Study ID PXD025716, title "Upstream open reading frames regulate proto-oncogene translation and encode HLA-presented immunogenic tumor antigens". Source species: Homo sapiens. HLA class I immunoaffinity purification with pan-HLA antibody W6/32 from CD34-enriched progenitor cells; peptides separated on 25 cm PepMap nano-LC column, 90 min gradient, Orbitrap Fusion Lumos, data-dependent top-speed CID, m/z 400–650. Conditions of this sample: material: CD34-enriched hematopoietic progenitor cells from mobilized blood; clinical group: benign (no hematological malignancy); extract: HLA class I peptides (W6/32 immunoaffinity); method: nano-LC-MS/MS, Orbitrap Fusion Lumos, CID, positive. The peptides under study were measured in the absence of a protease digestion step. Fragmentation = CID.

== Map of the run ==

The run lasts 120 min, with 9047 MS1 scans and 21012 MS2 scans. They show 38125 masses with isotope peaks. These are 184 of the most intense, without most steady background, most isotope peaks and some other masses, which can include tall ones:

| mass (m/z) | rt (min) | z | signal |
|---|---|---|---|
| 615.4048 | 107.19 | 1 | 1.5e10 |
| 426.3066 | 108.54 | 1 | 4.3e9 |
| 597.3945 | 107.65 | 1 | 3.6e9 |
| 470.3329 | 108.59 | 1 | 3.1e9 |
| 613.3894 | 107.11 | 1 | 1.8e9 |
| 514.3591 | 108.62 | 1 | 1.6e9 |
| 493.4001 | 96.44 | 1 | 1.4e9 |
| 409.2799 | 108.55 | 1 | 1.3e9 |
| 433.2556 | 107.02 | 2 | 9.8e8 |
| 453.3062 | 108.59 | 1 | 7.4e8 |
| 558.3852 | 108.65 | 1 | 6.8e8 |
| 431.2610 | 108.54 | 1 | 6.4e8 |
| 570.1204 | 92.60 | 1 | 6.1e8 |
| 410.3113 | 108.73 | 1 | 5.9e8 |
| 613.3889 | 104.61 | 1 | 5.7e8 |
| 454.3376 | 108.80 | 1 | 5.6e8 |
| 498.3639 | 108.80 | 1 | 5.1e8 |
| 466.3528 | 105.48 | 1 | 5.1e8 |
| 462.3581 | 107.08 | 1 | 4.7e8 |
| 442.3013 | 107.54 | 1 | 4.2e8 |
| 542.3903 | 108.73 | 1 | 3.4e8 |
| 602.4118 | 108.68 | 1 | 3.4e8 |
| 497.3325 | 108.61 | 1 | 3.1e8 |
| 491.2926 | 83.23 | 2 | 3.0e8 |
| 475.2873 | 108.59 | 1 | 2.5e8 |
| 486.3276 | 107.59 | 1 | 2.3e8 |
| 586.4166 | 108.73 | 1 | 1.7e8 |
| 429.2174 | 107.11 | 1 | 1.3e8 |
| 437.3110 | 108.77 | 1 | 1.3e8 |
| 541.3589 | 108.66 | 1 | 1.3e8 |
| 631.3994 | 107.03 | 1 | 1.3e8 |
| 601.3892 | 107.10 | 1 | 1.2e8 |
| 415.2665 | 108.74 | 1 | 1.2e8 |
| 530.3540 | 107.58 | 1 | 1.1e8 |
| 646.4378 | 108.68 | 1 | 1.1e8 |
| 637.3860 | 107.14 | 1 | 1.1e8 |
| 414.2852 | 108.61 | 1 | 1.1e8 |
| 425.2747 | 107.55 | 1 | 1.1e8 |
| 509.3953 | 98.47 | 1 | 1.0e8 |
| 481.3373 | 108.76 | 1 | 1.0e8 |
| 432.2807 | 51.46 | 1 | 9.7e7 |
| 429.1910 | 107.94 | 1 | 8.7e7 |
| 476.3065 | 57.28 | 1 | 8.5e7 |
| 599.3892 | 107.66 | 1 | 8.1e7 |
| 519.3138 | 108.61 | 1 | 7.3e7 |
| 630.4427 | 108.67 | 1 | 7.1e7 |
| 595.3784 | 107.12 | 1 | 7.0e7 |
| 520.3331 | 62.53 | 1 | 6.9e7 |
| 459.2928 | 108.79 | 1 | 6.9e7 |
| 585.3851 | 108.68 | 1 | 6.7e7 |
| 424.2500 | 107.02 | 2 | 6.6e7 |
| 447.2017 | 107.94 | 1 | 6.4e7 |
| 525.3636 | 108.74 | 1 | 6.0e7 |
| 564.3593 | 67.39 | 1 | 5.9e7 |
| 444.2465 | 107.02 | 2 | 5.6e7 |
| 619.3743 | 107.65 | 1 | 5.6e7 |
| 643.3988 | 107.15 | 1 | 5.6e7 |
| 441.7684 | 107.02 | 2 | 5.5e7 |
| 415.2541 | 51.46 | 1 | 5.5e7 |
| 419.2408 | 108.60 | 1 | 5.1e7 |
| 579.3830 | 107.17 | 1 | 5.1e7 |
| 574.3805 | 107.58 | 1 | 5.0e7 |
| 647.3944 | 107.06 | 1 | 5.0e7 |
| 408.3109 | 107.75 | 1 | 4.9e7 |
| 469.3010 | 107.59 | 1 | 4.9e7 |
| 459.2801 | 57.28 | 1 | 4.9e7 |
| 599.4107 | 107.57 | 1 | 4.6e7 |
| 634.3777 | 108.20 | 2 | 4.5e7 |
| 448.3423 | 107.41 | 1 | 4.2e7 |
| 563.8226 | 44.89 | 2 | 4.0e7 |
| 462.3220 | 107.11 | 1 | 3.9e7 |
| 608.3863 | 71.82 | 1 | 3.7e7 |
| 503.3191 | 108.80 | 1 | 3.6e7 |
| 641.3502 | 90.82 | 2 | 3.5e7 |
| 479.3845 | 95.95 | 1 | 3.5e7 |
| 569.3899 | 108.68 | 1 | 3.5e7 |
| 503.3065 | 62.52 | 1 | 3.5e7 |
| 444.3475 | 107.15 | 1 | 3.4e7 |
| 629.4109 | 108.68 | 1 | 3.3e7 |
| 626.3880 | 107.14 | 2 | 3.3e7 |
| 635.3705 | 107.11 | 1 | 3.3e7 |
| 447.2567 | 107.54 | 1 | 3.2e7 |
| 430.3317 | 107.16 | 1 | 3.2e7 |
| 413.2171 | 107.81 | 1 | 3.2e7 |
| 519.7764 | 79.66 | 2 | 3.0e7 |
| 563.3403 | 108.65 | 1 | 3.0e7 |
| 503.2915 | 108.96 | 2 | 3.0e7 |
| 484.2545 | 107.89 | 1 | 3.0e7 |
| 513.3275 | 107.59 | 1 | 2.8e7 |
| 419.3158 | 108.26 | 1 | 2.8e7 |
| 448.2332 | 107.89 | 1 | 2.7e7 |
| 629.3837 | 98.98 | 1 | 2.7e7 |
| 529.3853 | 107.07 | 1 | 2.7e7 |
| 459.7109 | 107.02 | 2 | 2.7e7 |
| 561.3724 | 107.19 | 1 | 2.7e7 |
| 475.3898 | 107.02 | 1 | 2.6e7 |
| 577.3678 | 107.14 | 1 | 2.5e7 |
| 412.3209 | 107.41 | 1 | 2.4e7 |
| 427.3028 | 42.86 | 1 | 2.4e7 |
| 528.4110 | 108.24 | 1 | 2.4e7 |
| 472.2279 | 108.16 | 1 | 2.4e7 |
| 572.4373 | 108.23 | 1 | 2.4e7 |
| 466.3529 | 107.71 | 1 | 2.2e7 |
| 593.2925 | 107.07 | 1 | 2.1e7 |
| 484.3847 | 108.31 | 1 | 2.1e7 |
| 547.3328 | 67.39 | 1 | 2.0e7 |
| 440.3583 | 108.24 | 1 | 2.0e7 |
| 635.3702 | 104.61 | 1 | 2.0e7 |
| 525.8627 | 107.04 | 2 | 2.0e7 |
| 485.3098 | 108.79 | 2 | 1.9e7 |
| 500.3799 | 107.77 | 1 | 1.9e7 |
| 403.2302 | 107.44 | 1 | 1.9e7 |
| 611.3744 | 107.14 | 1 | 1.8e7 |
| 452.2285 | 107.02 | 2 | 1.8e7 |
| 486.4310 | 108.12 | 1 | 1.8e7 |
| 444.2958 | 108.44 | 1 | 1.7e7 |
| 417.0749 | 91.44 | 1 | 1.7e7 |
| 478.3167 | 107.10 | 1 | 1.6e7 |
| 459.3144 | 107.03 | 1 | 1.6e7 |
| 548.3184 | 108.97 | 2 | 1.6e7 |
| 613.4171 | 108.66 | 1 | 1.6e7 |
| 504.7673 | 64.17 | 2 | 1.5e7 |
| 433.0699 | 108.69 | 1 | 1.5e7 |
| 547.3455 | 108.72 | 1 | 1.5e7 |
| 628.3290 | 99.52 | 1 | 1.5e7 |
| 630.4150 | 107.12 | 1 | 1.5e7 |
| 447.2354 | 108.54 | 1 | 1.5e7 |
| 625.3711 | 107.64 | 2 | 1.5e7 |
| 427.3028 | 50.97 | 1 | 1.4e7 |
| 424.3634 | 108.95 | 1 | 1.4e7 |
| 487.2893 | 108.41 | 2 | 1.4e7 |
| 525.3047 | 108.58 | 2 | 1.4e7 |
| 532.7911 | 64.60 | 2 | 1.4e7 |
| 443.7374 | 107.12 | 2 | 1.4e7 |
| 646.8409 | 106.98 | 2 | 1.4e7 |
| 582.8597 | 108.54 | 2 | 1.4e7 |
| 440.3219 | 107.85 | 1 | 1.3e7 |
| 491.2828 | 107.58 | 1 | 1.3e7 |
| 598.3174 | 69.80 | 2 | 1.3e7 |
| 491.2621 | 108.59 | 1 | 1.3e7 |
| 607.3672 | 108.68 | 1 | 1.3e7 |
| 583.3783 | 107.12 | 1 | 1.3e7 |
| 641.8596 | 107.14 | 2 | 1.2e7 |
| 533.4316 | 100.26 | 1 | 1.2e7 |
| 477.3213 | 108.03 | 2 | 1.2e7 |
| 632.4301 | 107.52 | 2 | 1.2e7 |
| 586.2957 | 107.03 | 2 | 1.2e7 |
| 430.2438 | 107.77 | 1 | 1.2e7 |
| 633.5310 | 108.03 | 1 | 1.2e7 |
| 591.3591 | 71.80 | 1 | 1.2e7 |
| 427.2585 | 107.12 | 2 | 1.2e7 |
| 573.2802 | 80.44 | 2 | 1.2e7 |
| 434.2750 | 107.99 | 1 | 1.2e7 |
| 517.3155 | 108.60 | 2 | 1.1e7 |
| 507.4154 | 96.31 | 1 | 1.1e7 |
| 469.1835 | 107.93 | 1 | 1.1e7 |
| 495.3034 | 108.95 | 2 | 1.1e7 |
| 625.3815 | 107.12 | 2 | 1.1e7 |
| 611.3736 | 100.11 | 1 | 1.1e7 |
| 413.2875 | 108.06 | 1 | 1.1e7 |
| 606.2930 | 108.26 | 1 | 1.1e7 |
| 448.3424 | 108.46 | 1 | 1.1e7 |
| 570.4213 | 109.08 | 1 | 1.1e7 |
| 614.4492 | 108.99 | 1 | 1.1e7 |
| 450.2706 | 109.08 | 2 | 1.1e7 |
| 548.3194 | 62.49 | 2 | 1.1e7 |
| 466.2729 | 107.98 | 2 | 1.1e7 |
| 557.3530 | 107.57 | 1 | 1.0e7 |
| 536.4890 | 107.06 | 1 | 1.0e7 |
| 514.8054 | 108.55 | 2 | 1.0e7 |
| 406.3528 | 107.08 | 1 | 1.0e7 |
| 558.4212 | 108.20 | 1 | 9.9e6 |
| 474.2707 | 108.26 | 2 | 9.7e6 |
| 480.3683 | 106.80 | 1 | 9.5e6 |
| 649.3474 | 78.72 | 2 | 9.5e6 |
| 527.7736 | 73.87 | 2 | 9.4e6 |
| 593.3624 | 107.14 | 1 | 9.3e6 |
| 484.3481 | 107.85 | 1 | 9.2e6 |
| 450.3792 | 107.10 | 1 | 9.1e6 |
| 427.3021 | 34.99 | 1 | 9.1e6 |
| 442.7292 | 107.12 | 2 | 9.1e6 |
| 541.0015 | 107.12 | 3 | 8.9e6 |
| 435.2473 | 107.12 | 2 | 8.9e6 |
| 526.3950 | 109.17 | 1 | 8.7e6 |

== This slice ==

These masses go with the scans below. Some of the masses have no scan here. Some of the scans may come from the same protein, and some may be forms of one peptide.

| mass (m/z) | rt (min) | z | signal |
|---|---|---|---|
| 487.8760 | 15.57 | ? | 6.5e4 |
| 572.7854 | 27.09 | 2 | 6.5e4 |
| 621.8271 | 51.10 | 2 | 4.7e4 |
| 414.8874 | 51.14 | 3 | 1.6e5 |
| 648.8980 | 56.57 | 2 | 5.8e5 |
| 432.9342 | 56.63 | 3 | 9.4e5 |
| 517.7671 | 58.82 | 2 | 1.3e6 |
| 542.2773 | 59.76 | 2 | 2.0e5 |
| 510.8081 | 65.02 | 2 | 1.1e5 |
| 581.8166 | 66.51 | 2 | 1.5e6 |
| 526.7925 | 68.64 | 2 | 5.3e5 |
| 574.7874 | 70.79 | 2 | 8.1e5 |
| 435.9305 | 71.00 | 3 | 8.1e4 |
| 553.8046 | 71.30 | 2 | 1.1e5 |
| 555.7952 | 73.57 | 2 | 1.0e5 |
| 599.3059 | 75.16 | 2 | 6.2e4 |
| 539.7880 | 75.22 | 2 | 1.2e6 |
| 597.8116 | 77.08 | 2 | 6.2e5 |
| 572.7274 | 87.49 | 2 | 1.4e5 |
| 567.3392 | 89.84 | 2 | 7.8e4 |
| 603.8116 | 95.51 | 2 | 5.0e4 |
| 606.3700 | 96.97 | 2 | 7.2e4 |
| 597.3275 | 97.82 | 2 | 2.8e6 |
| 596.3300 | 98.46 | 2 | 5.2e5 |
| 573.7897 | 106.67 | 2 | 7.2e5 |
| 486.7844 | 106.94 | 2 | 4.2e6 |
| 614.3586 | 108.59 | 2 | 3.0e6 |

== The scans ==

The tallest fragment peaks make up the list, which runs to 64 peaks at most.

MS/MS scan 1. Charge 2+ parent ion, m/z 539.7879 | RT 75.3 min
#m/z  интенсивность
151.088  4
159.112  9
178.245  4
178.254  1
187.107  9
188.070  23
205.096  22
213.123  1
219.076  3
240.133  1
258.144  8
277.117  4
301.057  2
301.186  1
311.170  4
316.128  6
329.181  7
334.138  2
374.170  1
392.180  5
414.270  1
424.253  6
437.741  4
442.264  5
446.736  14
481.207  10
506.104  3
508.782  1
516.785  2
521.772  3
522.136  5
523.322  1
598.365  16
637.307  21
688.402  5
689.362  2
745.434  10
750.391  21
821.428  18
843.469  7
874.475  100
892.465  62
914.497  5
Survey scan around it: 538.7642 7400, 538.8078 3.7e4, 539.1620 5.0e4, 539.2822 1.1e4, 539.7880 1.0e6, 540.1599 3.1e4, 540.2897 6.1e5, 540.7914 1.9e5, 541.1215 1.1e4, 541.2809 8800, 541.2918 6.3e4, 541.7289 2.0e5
Fragment assignments:
205.096	y1 +W
334.138	y2 +E
481.207	y3 +F
637.307	y4 +R
750.391	y5 +L
821.428	y6 +A
892.465	y7 +A
446.736	y7++
187.107	b2 +SV
258.144	b3 +A
329.181	b4 +A
442.264	b5 +L
598.365	b6 +R
745.434	b7 +F
874.475	b8 +E
437.741	b8++
316.128	y2-H2O
240.133	b3-H2O
311.170	b4-H2O
424.253	b5-H2O
159.112	a2
301.186	a4
414.270	a5
277.117	int(FE)
Best hit: SVAALRFEW
Est. probability: 99%

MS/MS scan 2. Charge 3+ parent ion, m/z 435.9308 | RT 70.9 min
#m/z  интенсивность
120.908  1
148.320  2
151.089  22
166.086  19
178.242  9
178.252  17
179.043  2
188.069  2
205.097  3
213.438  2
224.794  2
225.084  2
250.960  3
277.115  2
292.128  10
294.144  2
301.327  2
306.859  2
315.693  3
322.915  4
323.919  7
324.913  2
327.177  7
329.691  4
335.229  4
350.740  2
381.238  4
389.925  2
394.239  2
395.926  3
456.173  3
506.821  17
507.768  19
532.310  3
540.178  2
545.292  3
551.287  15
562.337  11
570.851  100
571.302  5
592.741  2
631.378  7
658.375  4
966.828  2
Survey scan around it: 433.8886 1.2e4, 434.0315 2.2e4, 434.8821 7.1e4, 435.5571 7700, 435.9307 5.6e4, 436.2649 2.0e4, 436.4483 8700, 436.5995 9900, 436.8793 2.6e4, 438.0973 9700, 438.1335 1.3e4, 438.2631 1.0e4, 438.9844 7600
Fragment assignments:
166.086	y1 +F
294.144	y2 +Q
545.292	b5
658.375	b6 +I
329.691	b6++
506.821	b9++ +KLL
570.851	b10++ +Q
277.115	y2-NH3
631.378	y5-NH3
562.337	b10-NH3++
Best hit: KTLSDIKLLQF
Est. probability: 90%

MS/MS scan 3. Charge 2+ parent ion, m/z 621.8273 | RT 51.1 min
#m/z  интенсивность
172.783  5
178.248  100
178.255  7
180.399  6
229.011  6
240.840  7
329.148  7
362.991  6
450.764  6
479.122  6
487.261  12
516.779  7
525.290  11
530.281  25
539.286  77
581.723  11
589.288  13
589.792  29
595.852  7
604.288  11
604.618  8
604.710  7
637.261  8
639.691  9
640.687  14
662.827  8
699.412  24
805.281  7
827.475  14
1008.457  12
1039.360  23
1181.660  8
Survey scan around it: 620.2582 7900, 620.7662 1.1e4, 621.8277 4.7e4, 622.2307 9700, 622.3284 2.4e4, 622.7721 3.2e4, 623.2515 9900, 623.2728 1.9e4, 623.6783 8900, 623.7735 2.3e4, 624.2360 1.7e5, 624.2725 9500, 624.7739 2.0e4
Fragment assignments:
329.148	y2 +YF
487.261	b4
699.412	b6 +VL
827.475	b7 +Q
539.286	b9++ +SY
530.281	b9-H2O++
Best hit: KSRDVLQSYF
Est. probability: 99%

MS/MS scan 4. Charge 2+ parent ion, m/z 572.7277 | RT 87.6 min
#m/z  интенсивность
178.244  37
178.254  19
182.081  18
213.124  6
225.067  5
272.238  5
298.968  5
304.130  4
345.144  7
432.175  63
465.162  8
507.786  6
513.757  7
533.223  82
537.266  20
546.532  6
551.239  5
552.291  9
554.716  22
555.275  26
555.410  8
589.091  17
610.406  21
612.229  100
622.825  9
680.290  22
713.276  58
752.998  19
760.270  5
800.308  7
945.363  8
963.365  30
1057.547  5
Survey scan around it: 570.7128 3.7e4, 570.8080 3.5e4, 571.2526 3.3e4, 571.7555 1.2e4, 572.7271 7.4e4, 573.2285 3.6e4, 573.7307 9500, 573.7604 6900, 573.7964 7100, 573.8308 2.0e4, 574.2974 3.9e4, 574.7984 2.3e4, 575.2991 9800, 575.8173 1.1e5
Fragment assignments:
182.081	y1 +Y
345.144	y2 +Y
432.175	y3 +S
533.223	y4 +T
680.290	y5 +F
465.162	b4
612.229	b5 +F
713.276	b6 +T
800.308	b7 +S
963.365	b8 +Y
945.363	b8-H2O
Best hit: DSDFFTSYY
Est. probability: 99%

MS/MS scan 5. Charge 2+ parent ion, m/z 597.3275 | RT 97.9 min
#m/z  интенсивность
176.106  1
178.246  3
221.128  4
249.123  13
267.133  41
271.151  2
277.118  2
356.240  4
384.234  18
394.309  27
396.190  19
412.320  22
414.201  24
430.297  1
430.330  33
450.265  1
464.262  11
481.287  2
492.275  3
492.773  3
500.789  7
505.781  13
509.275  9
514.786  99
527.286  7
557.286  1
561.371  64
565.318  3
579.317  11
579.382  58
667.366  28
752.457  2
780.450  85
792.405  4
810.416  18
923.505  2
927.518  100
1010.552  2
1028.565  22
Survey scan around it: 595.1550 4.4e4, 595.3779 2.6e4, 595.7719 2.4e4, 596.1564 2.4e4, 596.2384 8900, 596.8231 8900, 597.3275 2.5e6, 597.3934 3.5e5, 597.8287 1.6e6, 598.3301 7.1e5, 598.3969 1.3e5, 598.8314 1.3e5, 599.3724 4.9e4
Fragment assignments:
267.133	y2 +TF
414.201	y3 +F
527.286	y4 +L
810.416	y6 +PW
923.505	y7 +L
271.151	b2 +RN
384.234	b3 +L
481.287	b4 +P
667.366	b5 +W
780.450	b6 +L
927.518	b7 +F
464.262	b7++
1028.565	b8 +T
514.786	b8++
249.123	y2-H2O
396.190	y3-H2O
509.275	y4-H2O
792.405	y6-H2O
1010.552	b8-H2O
505.781	b8-H2O++
356.240	a3
752.457	a6
Best hit: RNLPWLFTF
Est. probability: 99%

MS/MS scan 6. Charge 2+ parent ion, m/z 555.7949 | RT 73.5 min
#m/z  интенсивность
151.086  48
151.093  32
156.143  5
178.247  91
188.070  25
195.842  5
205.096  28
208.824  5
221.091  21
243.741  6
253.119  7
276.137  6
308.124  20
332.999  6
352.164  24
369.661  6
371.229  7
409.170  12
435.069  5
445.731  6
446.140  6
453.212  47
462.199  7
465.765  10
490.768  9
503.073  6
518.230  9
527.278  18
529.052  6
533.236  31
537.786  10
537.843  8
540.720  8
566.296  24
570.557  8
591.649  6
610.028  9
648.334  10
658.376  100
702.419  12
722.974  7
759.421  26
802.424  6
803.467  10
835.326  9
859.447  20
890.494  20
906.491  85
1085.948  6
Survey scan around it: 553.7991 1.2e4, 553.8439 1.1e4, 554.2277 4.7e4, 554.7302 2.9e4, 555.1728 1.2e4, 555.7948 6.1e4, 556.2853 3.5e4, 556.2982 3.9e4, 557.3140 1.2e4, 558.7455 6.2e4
Fragment assignments:
205.096	y1 +W
352.164	y2 +F
453.212	y3 +T
566.296	y4 +I
658.376	b6
759.421	b7 +T
906.491	b8 +F
527.278	b5-H2O
371.229	int(KEI)
Best hit: SSKEIITFW
Est. probability: 99%

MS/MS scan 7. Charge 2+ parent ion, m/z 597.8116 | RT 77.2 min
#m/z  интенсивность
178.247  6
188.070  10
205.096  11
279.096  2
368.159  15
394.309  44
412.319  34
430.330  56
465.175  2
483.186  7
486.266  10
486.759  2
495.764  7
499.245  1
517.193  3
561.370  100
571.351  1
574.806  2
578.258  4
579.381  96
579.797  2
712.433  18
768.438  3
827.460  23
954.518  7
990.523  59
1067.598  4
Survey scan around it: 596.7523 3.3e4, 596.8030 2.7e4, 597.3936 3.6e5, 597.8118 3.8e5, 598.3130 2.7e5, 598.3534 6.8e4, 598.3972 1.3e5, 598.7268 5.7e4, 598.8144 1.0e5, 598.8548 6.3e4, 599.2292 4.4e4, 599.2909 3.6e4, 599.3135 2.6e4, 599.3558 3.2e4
Fragment assignments:
205.096	y1 +W
368.159	y2 +Y
483.186	y3 +D
486.266	b4
712.433	b6 +IL
827.460	b7 +D
990.523	b8 +Y
495.764	b8++
465.175	y3-H2O
578.258	y4-H2O
486.759	b8-H2O++
Best hit: RVTEILDYW
Est. probability: 99%

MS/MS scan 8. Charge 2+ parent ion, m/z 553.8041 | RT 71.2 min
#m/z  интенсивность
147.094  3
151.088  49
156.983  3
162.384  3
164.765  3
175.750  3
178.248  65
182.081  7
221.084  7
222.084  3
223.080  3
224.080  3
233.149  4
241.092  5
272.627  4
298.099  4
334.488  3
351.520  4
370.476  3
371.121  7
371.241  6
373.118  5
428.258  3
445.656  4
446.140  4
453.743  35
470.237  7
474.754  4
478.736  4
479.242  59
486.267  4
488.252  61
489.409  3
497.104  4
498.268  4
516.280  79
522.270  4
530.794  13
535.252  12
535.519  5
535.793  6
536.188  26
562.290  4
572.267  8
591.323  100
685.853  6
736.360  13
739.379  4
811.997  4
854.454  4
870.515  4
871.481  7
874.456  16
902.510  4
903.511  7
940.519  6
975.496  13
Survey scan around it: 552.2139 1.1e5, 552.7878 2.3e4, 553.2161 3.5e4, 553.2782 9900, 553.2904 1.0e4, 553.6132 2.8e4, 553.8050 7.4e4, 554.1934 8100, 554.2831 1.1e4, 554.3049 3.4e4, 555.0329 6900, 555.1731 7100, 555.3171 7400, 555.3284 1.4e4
Fragment assignments:
233.149	y2 +TL
516.280	y4 +PW
736.360	y6 +GY
371.241	b3 +RTI
428.258	b4 +G
591.323	b5 +Y
874.456	b7 +PW
975.496	b8 +T
488.252	b8++
498.268	y4-H2O
479.242	b8-H2O++
Best hit: RTIGYPWTL
Est. probability: 99%

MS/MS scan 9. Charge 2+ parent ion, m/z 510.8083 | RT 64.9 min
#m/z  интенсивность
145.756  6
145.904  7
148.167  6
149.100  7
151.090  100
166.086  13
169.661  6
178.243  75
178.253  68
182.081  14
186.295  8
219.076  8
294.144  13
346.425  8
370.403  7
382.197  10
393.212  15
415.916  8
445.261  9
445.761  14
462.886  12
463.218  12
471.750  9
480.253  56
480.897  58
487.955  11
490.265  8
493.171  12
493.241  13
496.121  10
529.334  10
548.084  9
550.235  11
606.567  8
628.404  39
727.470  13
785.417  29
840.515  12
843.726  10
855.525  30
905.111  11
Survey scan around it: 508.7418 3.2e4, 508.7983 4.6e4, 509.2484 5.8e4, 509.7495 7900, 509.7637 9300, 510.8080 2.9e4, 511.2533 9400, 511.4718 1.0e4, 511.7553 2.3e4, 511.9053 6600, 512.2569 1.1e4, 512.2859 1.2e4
Fragment assignments:
166.086	y1 +F
294.144	y2 +Q
393.212	y3 +V
529.334	b5
628.404	b6 +V
727.470	b7 +V
855.525	b8 +Q
Best hit: KTSVLVVQF
Est. probability: 99%

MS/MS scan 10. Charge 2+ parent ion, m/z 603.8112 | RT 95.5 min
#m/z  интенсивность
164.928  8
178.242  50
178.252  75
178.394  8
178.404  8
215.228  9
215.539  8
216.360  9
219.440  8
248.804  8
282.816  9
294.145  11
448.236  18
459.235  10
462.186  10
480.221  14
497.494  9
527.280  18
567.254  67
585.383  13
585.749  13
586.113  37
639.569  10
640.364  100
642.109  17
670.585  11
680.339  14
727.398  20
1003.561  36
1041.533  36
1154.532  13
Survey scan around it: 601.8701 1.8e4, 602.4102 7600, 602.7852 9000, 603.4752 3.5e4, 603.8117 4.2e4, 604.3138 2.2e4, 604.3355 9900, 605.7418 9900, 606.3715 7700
Fragment assignments:
294.145	y2 +QF
480.221	y3 +W
567.254	y4 +S
680.339	y5 +L
527.280	b5
640.364	b6 +L
727.398	b7 +S
1041.533	b9 +WQ
Best hit: QVAEVLSWQF
Est. probability: 99%

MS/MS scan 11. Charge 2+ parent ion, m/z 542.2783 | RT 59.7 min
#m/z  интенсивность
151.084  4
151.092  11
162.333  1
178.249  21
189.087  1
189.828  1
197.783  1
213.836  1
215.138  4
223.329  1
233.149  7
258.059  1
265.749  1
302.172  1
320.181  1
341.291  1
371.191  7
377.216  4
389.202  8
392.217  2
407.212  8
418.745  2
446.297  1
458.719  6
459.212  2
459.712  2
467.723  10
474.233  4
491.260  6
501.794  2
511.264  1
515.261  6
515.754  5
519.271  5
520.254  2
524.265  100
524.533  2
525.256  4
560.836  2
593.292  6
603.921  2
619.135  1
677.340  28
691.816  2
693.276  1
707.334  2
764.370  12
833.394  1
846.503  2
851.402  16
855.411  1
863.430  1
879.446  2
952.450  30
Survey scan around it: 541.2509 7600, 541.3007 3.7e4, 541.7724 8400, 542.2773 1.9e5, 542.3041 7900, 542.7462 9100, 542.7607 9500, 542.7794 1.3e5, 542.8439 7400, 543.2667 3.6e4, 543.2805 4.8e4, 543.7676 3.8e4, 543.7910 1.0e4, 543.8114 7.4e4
Fragment assignments:
233.149	y2 +TL
320.181	y3 +S
407.212	y4 +S
593.292	y5 +W
707.334	y6 +N
377.216	b3 +KTF
491.260	b4 +N
677.340	b5 +W
764.370	b6 +S
851.402	b7 +S
952.450	b8 +T
215.138	y2-H2O
302.172	y3-H2O
389.202	y4-H2O
474.233	b4-NH3
833.394	b7-H2O
467.723	b8-H2O++
189.087	int(ST)
Best hit: KTFNWSSTL
Est. probability: 99%

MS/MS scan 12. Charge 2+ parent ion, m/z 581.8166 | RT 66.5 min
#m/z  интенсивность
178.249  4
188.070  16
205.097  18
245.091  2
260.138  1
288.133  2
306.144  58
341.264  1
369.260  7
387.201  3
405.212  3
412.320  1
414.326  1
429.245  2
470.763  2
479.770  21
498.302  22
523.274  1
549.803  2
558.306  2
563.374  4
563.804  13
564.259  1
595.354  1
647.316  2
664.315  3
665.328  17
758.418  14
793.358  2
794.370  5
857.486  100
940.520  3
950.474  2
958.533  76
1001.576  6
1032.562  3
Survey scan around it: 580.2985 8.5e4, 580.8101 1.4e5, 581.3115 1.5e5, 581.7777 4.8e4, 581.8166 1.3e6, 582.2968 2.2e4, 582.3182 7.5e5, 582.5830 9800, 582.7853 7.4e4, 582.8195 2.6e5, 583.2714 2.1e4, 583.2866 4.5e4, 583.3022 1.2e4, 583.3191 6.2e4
Fragment assignments:
205.097	y1 +W
306.144	y2 +T
405.212	y3 +V
665.328	y5 +PY
794.370	y6 +E
369.260	b3 +RIV
498.302	b4 +E
595.354	b5 +P
758.418	b6 +Y
857.486	b7 +V
429.245	b7++
958.533	b8 +T
479.770	b8++
288.133	y2-H2O
387.201	y3-H2O
647.316	y5-H2O
940.520	b8-H2O
470.763	b8-H2O++
341.264	a3
Best hit: RIVEPYVTW
Est. probability: 99%

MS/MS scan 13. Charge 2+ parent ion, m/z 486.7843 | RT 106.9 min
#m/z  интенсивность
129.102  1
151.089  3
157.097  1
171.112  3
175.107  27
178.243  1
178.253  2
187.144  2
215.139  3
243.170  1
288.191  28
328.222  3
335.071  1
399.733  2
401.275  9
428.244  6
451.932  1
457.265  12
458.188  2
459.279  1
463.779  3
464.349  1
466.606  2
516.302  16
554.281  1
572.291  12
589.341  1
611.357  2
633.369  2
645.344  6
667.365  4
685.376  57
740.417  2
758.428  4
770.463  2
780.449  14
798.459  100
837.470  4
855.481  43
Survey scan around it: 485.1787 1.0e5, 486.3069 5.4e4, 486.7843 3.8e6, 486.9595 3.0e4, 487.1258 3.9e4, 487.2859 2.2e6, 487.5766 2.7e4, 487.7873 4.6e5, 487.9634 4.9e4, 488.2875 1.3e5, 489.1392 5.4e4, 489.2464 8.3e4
Fragment assignments:
175.107	y2 +GV
288.191	y3 +L
401.275	y4 +I
516.302	y5 +D
645.344	y6 +E
758.428	y7 +I
215.139	b2 +TL
328.222	b3 +I
457.265	b4 +E
572.291	b5 +D
685.376	b6 +I
798.459	b7 +L
855.481	b8 +G
157.097	y2-H2O
740.417	y7-H2O
554.281	b5-H2O
667.365	b6-H2O
780.449	b7-H2O
837.470	b8-H2O
187.144	a2
770.463	a7
171.112	int(LG)
Best hit: TLIEDILGV
Est. probability: 99%

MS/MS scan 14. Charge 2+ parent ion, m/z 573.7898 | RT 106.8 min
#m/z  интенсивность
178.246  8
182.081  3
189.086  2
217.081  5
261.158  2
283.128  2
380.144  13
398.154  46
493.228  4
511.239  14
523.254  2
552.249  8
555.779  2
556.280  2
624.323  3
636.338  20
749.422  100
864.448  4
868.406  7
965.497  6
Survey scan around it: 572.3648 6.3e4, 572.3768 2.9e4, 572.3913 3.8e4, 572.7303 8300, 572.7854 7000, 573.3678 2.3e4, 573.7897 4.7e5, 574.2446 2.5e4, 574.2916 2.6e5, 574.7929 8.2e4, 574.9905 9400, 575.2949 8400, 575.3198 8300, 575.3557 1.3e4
Fragment assignments:
182.081	y1 +Y
283.128	y2 +T
398.154	y3 +D
511.239	y4 +I
624.323	y5 +L
261.158	b2 +FI
523.254	b4 +DF
636.338	b5 +L
749.422	b6 +I
864.448	b7 +D
965.497	b8 +T
380.144	y3-H2O
493.228	y4-H2O
868.406	y7-H2O
189.086	int(DT-CO)
217.081	int(DT)
Best hit: FIDFLIDTY
Est. probability: 99%

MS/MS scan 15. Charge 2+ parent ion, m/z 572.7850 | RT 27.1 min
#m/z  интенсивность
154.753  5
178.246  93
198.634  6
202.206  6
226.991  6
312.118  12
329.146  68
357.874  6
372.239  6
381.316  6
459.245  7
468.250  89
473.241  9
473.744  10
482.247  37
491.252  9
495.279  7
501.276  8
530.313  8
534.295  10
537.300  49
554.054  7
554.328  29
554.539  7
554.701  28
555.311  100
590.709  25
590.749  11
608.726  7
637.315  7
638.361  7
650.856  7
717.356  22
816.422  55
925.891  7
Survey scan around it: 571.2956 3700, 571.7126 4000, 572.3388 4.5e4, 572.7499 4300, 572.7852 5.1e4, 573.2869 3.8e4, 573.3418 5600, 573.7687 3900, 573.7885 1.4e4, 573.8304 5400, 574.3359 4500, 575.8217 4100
Fragment assignments:
329.146	y2 +FY
372.239	b3 +RSK
501.276	b4 +E
717.356	b6 +SE
816.422	b7 +V
482.247	b8++ +F
473.241	b8-H2O++
473.744	b8-NH3++
Best hit: RSKESEVFY
Est. probability: 90%

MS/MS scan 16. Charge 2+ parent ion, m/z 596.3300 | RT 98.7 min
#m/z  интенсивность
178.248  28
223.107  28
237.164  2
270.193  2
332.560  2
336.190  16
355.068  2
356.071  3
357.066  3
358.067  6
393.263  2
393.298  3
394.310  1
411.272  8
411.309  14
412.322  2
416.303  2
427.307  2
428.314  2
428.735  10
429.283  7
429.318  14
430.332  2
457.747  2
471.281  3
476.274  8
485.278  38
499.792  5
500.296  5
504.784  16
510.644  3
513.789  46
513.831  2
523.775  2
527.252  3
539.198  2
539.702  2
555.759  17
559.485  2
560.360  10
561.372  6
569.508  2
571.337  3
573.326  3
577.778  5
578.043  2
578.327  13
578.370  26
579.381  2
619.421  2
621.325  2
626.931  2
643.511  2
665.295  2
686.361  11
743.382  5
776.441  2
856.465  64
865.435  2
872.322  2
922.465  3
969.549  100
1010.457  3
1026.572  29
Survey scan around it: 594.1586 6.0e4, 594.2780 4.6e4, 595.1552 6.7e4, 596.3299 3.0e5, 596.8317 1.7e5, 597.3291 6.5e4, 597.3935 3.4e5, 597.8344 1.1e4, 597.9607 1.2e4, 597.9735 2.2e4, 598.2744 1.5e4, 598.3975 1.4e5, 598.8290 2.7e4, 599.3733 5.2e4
Fragment assignments:
223.107	y2 +GF
336.190	y3 +L
621.325	y6 +DGL
865.435	y8 +PF
922.465	y9 +G
270.193	b2 +RL
571.337	b5 +GPF
686.361	b6 +D
743.382	b7 +G
856.465	b8 +L
428.735	b8++
969.549	b9 +L
485.278	b9++
1026.572	b10 +G
513.789	b10++
476.274	b9-H2O++
504.784	b10-H2O++
Best hit: RLGPFDGLLGF
Est. probability: 99%

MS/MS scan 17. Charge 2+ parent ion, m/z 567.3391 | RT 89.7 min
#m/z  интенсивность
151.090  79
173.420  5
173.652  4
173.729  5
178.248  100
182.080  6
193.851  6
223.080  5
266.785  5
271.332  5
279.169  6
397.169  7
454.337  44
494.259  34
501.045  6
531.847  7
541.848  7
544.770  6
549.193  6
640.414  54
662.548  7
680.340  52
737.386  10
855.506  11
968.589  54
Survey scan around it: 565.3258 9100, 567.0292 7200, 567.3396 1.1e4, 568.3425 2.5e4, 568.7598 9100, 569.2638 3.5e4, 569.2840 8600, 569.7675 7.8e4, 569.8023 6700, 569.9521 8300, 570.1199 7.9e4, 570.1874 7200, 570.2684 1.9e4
Fragment assignments:
279.169	y2 +LF
494.259	y4 +SQ
680.340	y5 +W
454.337	b4
640.414	b5 +W
855.506	b7 +SQ
968.589	b8 +L
Best hit: KVLIWSQLF
Est. probability: 99%

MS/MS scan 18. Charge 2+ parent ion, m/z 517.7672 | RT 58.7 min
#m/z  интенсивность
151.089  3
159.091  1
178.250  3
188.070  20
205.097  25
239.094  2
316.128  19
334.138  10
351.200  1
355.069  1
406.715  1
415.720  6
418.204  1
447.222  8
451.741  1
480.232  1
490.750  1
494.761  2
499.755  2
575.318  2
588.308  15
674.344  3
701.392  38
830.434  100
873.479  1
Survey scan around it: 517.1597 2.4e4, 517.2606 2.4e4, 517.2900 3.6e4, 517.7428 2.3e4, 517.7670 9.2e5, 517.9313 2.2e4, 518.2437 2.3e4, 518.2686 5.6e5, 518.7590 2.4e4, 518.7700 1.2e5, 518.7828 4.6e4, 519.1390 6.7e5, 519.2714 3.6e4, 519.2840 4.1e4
Fragment assignments:
205.097	y1 +W
334.138	y2 +E
447.222	y3 +L
418.204	b4
588.308	b6 +GL
701.392	b7 +L
351.200	b7++
830.434	b8 +E
415.720	b8++
316.128	y2-H2O
406.715	b8-H2O++
159.091	immonium W
Best hit: RSSSGLLEW
Est. probability: 99%

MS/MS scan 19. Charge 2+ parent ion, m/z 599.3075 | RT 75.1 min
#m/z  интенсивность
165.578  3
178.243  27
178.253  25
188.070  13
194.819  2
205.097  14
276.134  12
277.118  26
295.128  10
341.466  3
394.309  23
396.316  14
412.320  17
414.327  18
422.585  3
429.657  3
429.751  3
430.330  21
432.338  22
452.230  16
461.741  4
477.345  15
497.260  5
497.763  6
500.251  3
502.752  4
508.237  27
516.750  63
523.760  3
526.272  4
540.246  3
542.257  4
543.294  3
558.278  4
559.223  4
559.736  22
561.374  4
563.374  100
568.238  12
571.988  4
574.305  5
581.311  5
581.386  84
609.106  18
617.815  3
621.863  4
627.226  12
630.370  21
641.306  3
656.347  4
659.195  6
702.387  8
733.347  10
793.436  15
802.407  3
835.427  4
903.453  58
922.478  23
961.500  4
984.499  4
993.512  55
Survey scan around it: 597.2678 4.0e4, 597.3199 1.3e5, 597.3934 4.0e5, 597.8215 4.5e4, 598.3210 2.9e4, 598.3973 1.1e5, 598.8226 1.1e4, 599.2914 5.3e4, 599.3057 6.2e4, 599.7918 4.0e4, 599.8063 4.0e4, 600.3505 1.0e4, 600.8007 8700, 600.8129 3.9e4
Fragment assignments:
205.097	y1 +W
276.134	y2 +A
568.238	y4 +YE
984.499	y7 +RFI
630.370	b5
793.436	b6 +Y
922.478	b7 +E
461.741	b7++
993.512	b8 +A
497.260	b8++
497.763	b8++ iso1
Best hit: NVRFIYEAW
Est. probability: 99%

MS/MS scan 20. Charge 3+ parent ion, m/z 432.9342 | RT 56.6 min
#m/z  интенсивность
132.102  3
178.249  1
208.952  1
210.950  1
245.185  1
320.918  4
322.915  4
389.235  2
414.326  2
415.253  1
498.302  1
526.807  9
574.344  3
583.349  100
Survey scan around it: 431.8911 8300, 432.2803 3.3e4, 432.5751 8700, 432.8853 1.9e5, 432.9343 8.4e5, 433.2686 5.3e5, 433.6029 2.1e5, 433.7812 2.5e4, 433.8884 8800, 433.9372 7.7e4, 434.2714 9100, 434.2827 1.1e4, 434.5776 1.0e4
Fragment assignments:
132.102	y1 +L
245.185	y2 +L
574.344	y5 +ESL
498.302	b4
526.807	b9++
583.349	b10++ +L
Best hit: RVLEKPESLLL
Est. probability: 90%

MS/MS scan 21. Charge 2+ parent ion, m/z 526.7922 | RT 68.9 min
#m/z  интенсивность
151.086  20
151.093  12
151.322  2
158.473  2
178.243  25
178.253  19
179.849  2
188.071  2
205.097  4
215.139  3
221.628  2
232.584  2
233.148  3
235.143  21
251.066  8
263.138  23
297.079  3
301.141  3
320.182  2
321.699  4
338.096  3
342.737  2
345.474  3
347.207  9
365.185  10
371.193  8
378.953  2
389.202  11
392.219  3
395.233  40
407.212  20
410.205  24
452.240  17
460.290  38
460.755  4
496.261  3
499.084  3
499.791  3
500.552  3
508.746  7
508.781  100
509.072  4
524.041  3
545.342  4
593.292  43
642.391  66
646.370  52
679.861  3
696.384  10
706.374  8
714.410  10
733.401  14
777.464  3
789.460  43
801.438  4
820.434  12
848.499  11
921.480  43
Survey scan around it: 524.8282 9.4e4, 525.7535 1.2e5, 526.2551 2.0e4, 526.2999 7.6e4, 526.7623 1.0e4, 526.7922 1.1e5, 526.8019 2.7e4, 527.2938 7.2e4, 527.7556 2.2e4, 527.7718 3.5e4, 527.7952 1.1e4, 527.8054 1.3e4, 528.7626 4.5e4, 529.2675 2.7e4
Fragment assignments:
233.148	y2 +TL
320.182	y3 +S
407.212	y4 +S
593.292	y5 +W
706.374	y6 +I
347.207	b3 +KAF
460.290	b4 +I
646.370	b5 +W
733.401	b6 +S
820.434	b7 +S
921.480	b8 +T
215.139	y2-H2O
389.202	y4-H2O
452.240	b8-H2O++
Best hit: KAFIWSSTL
Est. probability: 85%
Other contenders: KAFLWSSTL (10%)
These differ only by I and L, which have the same mass.

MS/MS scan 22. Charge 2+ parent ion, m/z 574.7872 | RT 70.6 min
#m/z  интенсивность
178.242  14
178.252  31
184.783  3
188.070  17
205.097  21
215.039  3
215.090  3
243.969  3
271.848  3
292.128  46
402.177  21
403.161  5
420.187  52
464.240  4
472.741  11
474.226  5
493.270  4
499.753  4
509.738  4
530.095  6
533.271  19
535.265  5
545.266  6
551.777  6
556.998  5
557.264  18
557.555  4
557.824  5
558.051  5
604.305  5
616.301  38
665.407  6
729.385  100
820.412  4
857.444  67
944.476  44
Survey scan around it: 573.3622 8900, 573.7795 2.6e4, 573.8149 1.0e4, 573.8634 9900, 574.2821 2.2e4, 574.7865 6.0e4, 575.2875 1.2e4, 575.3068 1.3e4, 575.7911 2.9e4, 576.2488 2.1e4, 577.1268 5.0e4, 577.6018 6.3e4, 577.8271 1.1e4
Fragment assignments:
205.097	y1 +W
292.128	y2 +S
420.187	y3 +Q
533.271	y4 +I
604.305	y5 +A
474.226	b3 +RMW
545.266	b4 +A
616.301	b5 +A
729.385	b6 +I
857.444	b7 +Q
944.476	b8 +S
472.741	b8++
402.177	y3-H2O
403.161	y3-NH3
Best hit: RMWAAIQSW
Est. probability: 99%

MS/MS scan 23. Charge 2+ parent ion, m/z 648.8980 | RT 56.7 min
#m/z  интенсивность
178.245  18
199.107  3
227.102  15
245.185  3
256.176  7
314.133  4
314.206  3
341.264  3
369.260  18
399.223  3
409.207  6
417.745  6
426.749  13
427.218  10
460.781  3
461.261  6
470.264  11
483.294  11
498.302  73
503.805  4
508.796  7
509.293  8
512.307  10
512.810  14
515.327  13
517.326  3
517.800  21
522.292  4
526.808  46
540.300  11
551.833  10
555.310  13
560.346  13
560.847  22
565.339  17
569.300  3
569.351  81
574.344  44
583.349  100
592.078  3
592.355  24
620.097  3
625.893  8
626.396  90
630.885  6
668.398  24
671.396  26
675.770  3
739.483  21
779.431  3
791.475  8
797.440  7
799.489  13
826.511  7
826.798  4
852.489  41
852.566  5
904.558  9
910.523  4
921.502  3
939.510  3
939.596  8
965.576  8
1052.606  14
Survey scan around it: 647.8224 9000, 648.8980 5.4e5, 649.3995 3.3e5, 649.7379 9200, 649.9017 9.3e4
Same neutral mass as scan 20, in a different charge state and at about the same time. Shared peaks include scan 20's b4, b9++, b10++, y2 and y5.
Fragment assignments:
245.185	y2 +LL
574.344	y5 +ESL
671.396	y6 +P
799.489	y7 +K
256.176	b2 +RV
369.260	b3 +L
498.302	b4 +E
626.396	b5 +K
852.489	b7 +PE
426.749	b7++
470.264	b8++ +S
1052.606	b9 +L
526.808	b9++
583.349	b10++ +L
910.523	y8-H2O
512.307	y9-H2O++
417.745	b7-H2O++
461.261	b8-H2O++
517.800	b9-H2O++
341.264	a3
199.107	int(PE-CO)
227.102	int(PE)
314.133	int(PES)
314.206	int(SLL)
427.218	int(PESL)
540.300	int(PESLL)
Best hit: RVLEKPESLLL
Est. probability: 99%

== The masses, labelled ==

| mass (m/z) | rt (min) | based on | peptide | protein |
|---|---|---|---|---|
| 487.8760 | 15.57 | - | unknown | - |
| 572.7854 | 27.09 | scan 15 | RSKESEVFY | HIF1A |
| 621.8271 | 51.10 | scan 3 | KSRDVLQSYF | TRPC4AP |
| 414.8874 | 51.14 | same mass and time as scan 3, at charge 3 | KSRDVLQSYF | TRPC4AP |
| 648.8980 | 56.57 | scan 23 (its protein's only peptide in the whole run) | RVLEKPESLLL | TJAP1 (rests on one peptide) |
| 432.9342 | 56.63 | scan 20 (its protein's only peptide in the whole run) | RVLEKPESLLL | TJAP1 (rests on one peptide) |
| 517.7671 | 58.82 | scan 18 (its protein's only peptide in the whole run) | RSSSGLLEW | HNRNPL (rests on one peptide) |
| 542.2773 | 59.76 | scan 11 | KTFNWSSTL | ZNF254 (or a close relative) |
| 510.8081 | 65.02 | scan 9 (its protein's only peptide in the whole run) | KTSVLVVQF | TPCN1 (rests on one peptide) |
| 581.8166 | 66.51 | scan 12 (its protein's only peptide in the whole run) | RIVEPYVTW | RPL7L1 (rests on one peptide) |
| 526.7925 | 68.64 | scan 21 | KAFIWSSTL | ZNF254 (or a close relative) |
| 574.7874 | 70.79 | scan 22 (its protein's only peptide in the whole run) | RMWAAIQSW | ZER1 (rests on one peptide) |
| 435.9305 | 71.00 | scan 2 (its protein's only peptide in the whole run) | KTLSDIKLLQF | FPGT (rests on one peptide) |
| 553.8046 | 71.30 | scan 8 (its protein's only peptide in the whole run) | RTIGYPWTL | OXR1 (rests on one peptide) |
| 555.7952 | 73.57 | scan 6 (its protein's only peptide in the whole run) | SSKEIITFW | B3GALNT1 (rests on one peptide) |
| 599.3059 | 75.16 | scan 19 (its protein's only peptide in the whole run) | NVRFIYEAW | MCRIP1 (rests on one peptide) |
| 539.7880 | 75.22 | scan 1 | SVAALRFEW | SLX1A |
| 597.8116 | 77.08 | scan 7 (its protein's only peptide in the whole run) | RVTEILDYW | COG4 (rests on one peptide) |
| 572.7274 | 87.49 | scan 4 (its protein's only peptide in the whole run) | DSDFFTSYY | TTC17 (rests on one peptide) |
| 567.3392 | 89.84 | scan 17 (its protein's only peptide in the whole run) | KVLIWSQLF | PPP1R15B (rests on one peptide) |
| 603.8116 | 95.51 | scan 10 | QVAEVLSWQF | STAT3 |
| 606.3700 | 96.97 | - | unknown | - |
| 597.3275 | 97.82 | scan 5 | RNLPWLFTF | EPB41L2 |
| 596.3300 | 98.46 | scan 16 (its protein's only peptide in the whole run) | RLGPFDGLLGF | OVCA2 (rests on one peptide) |
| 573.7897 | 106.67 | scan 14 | FIDFLIDTY | P2RX7 |
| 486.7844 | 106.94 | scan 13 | TLIEDILGV | TRPC4AP |
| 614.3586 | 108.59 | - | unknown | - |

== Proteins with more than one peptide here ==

- Scans 3 and 13: 2 peptides of Short transient receptor potential channel 4-associated protein (TRPC4AP, Q8TEL6). These scans cover residues 209-217 and 574-583 of its 797 residues.
- Scans 11 and 21: 2 peptides of Zinc finger protein 254 (ZNF254, O75437). These scans cover residues 217-225 and 301-309 of its 659 residues. Each could also come from a close relative.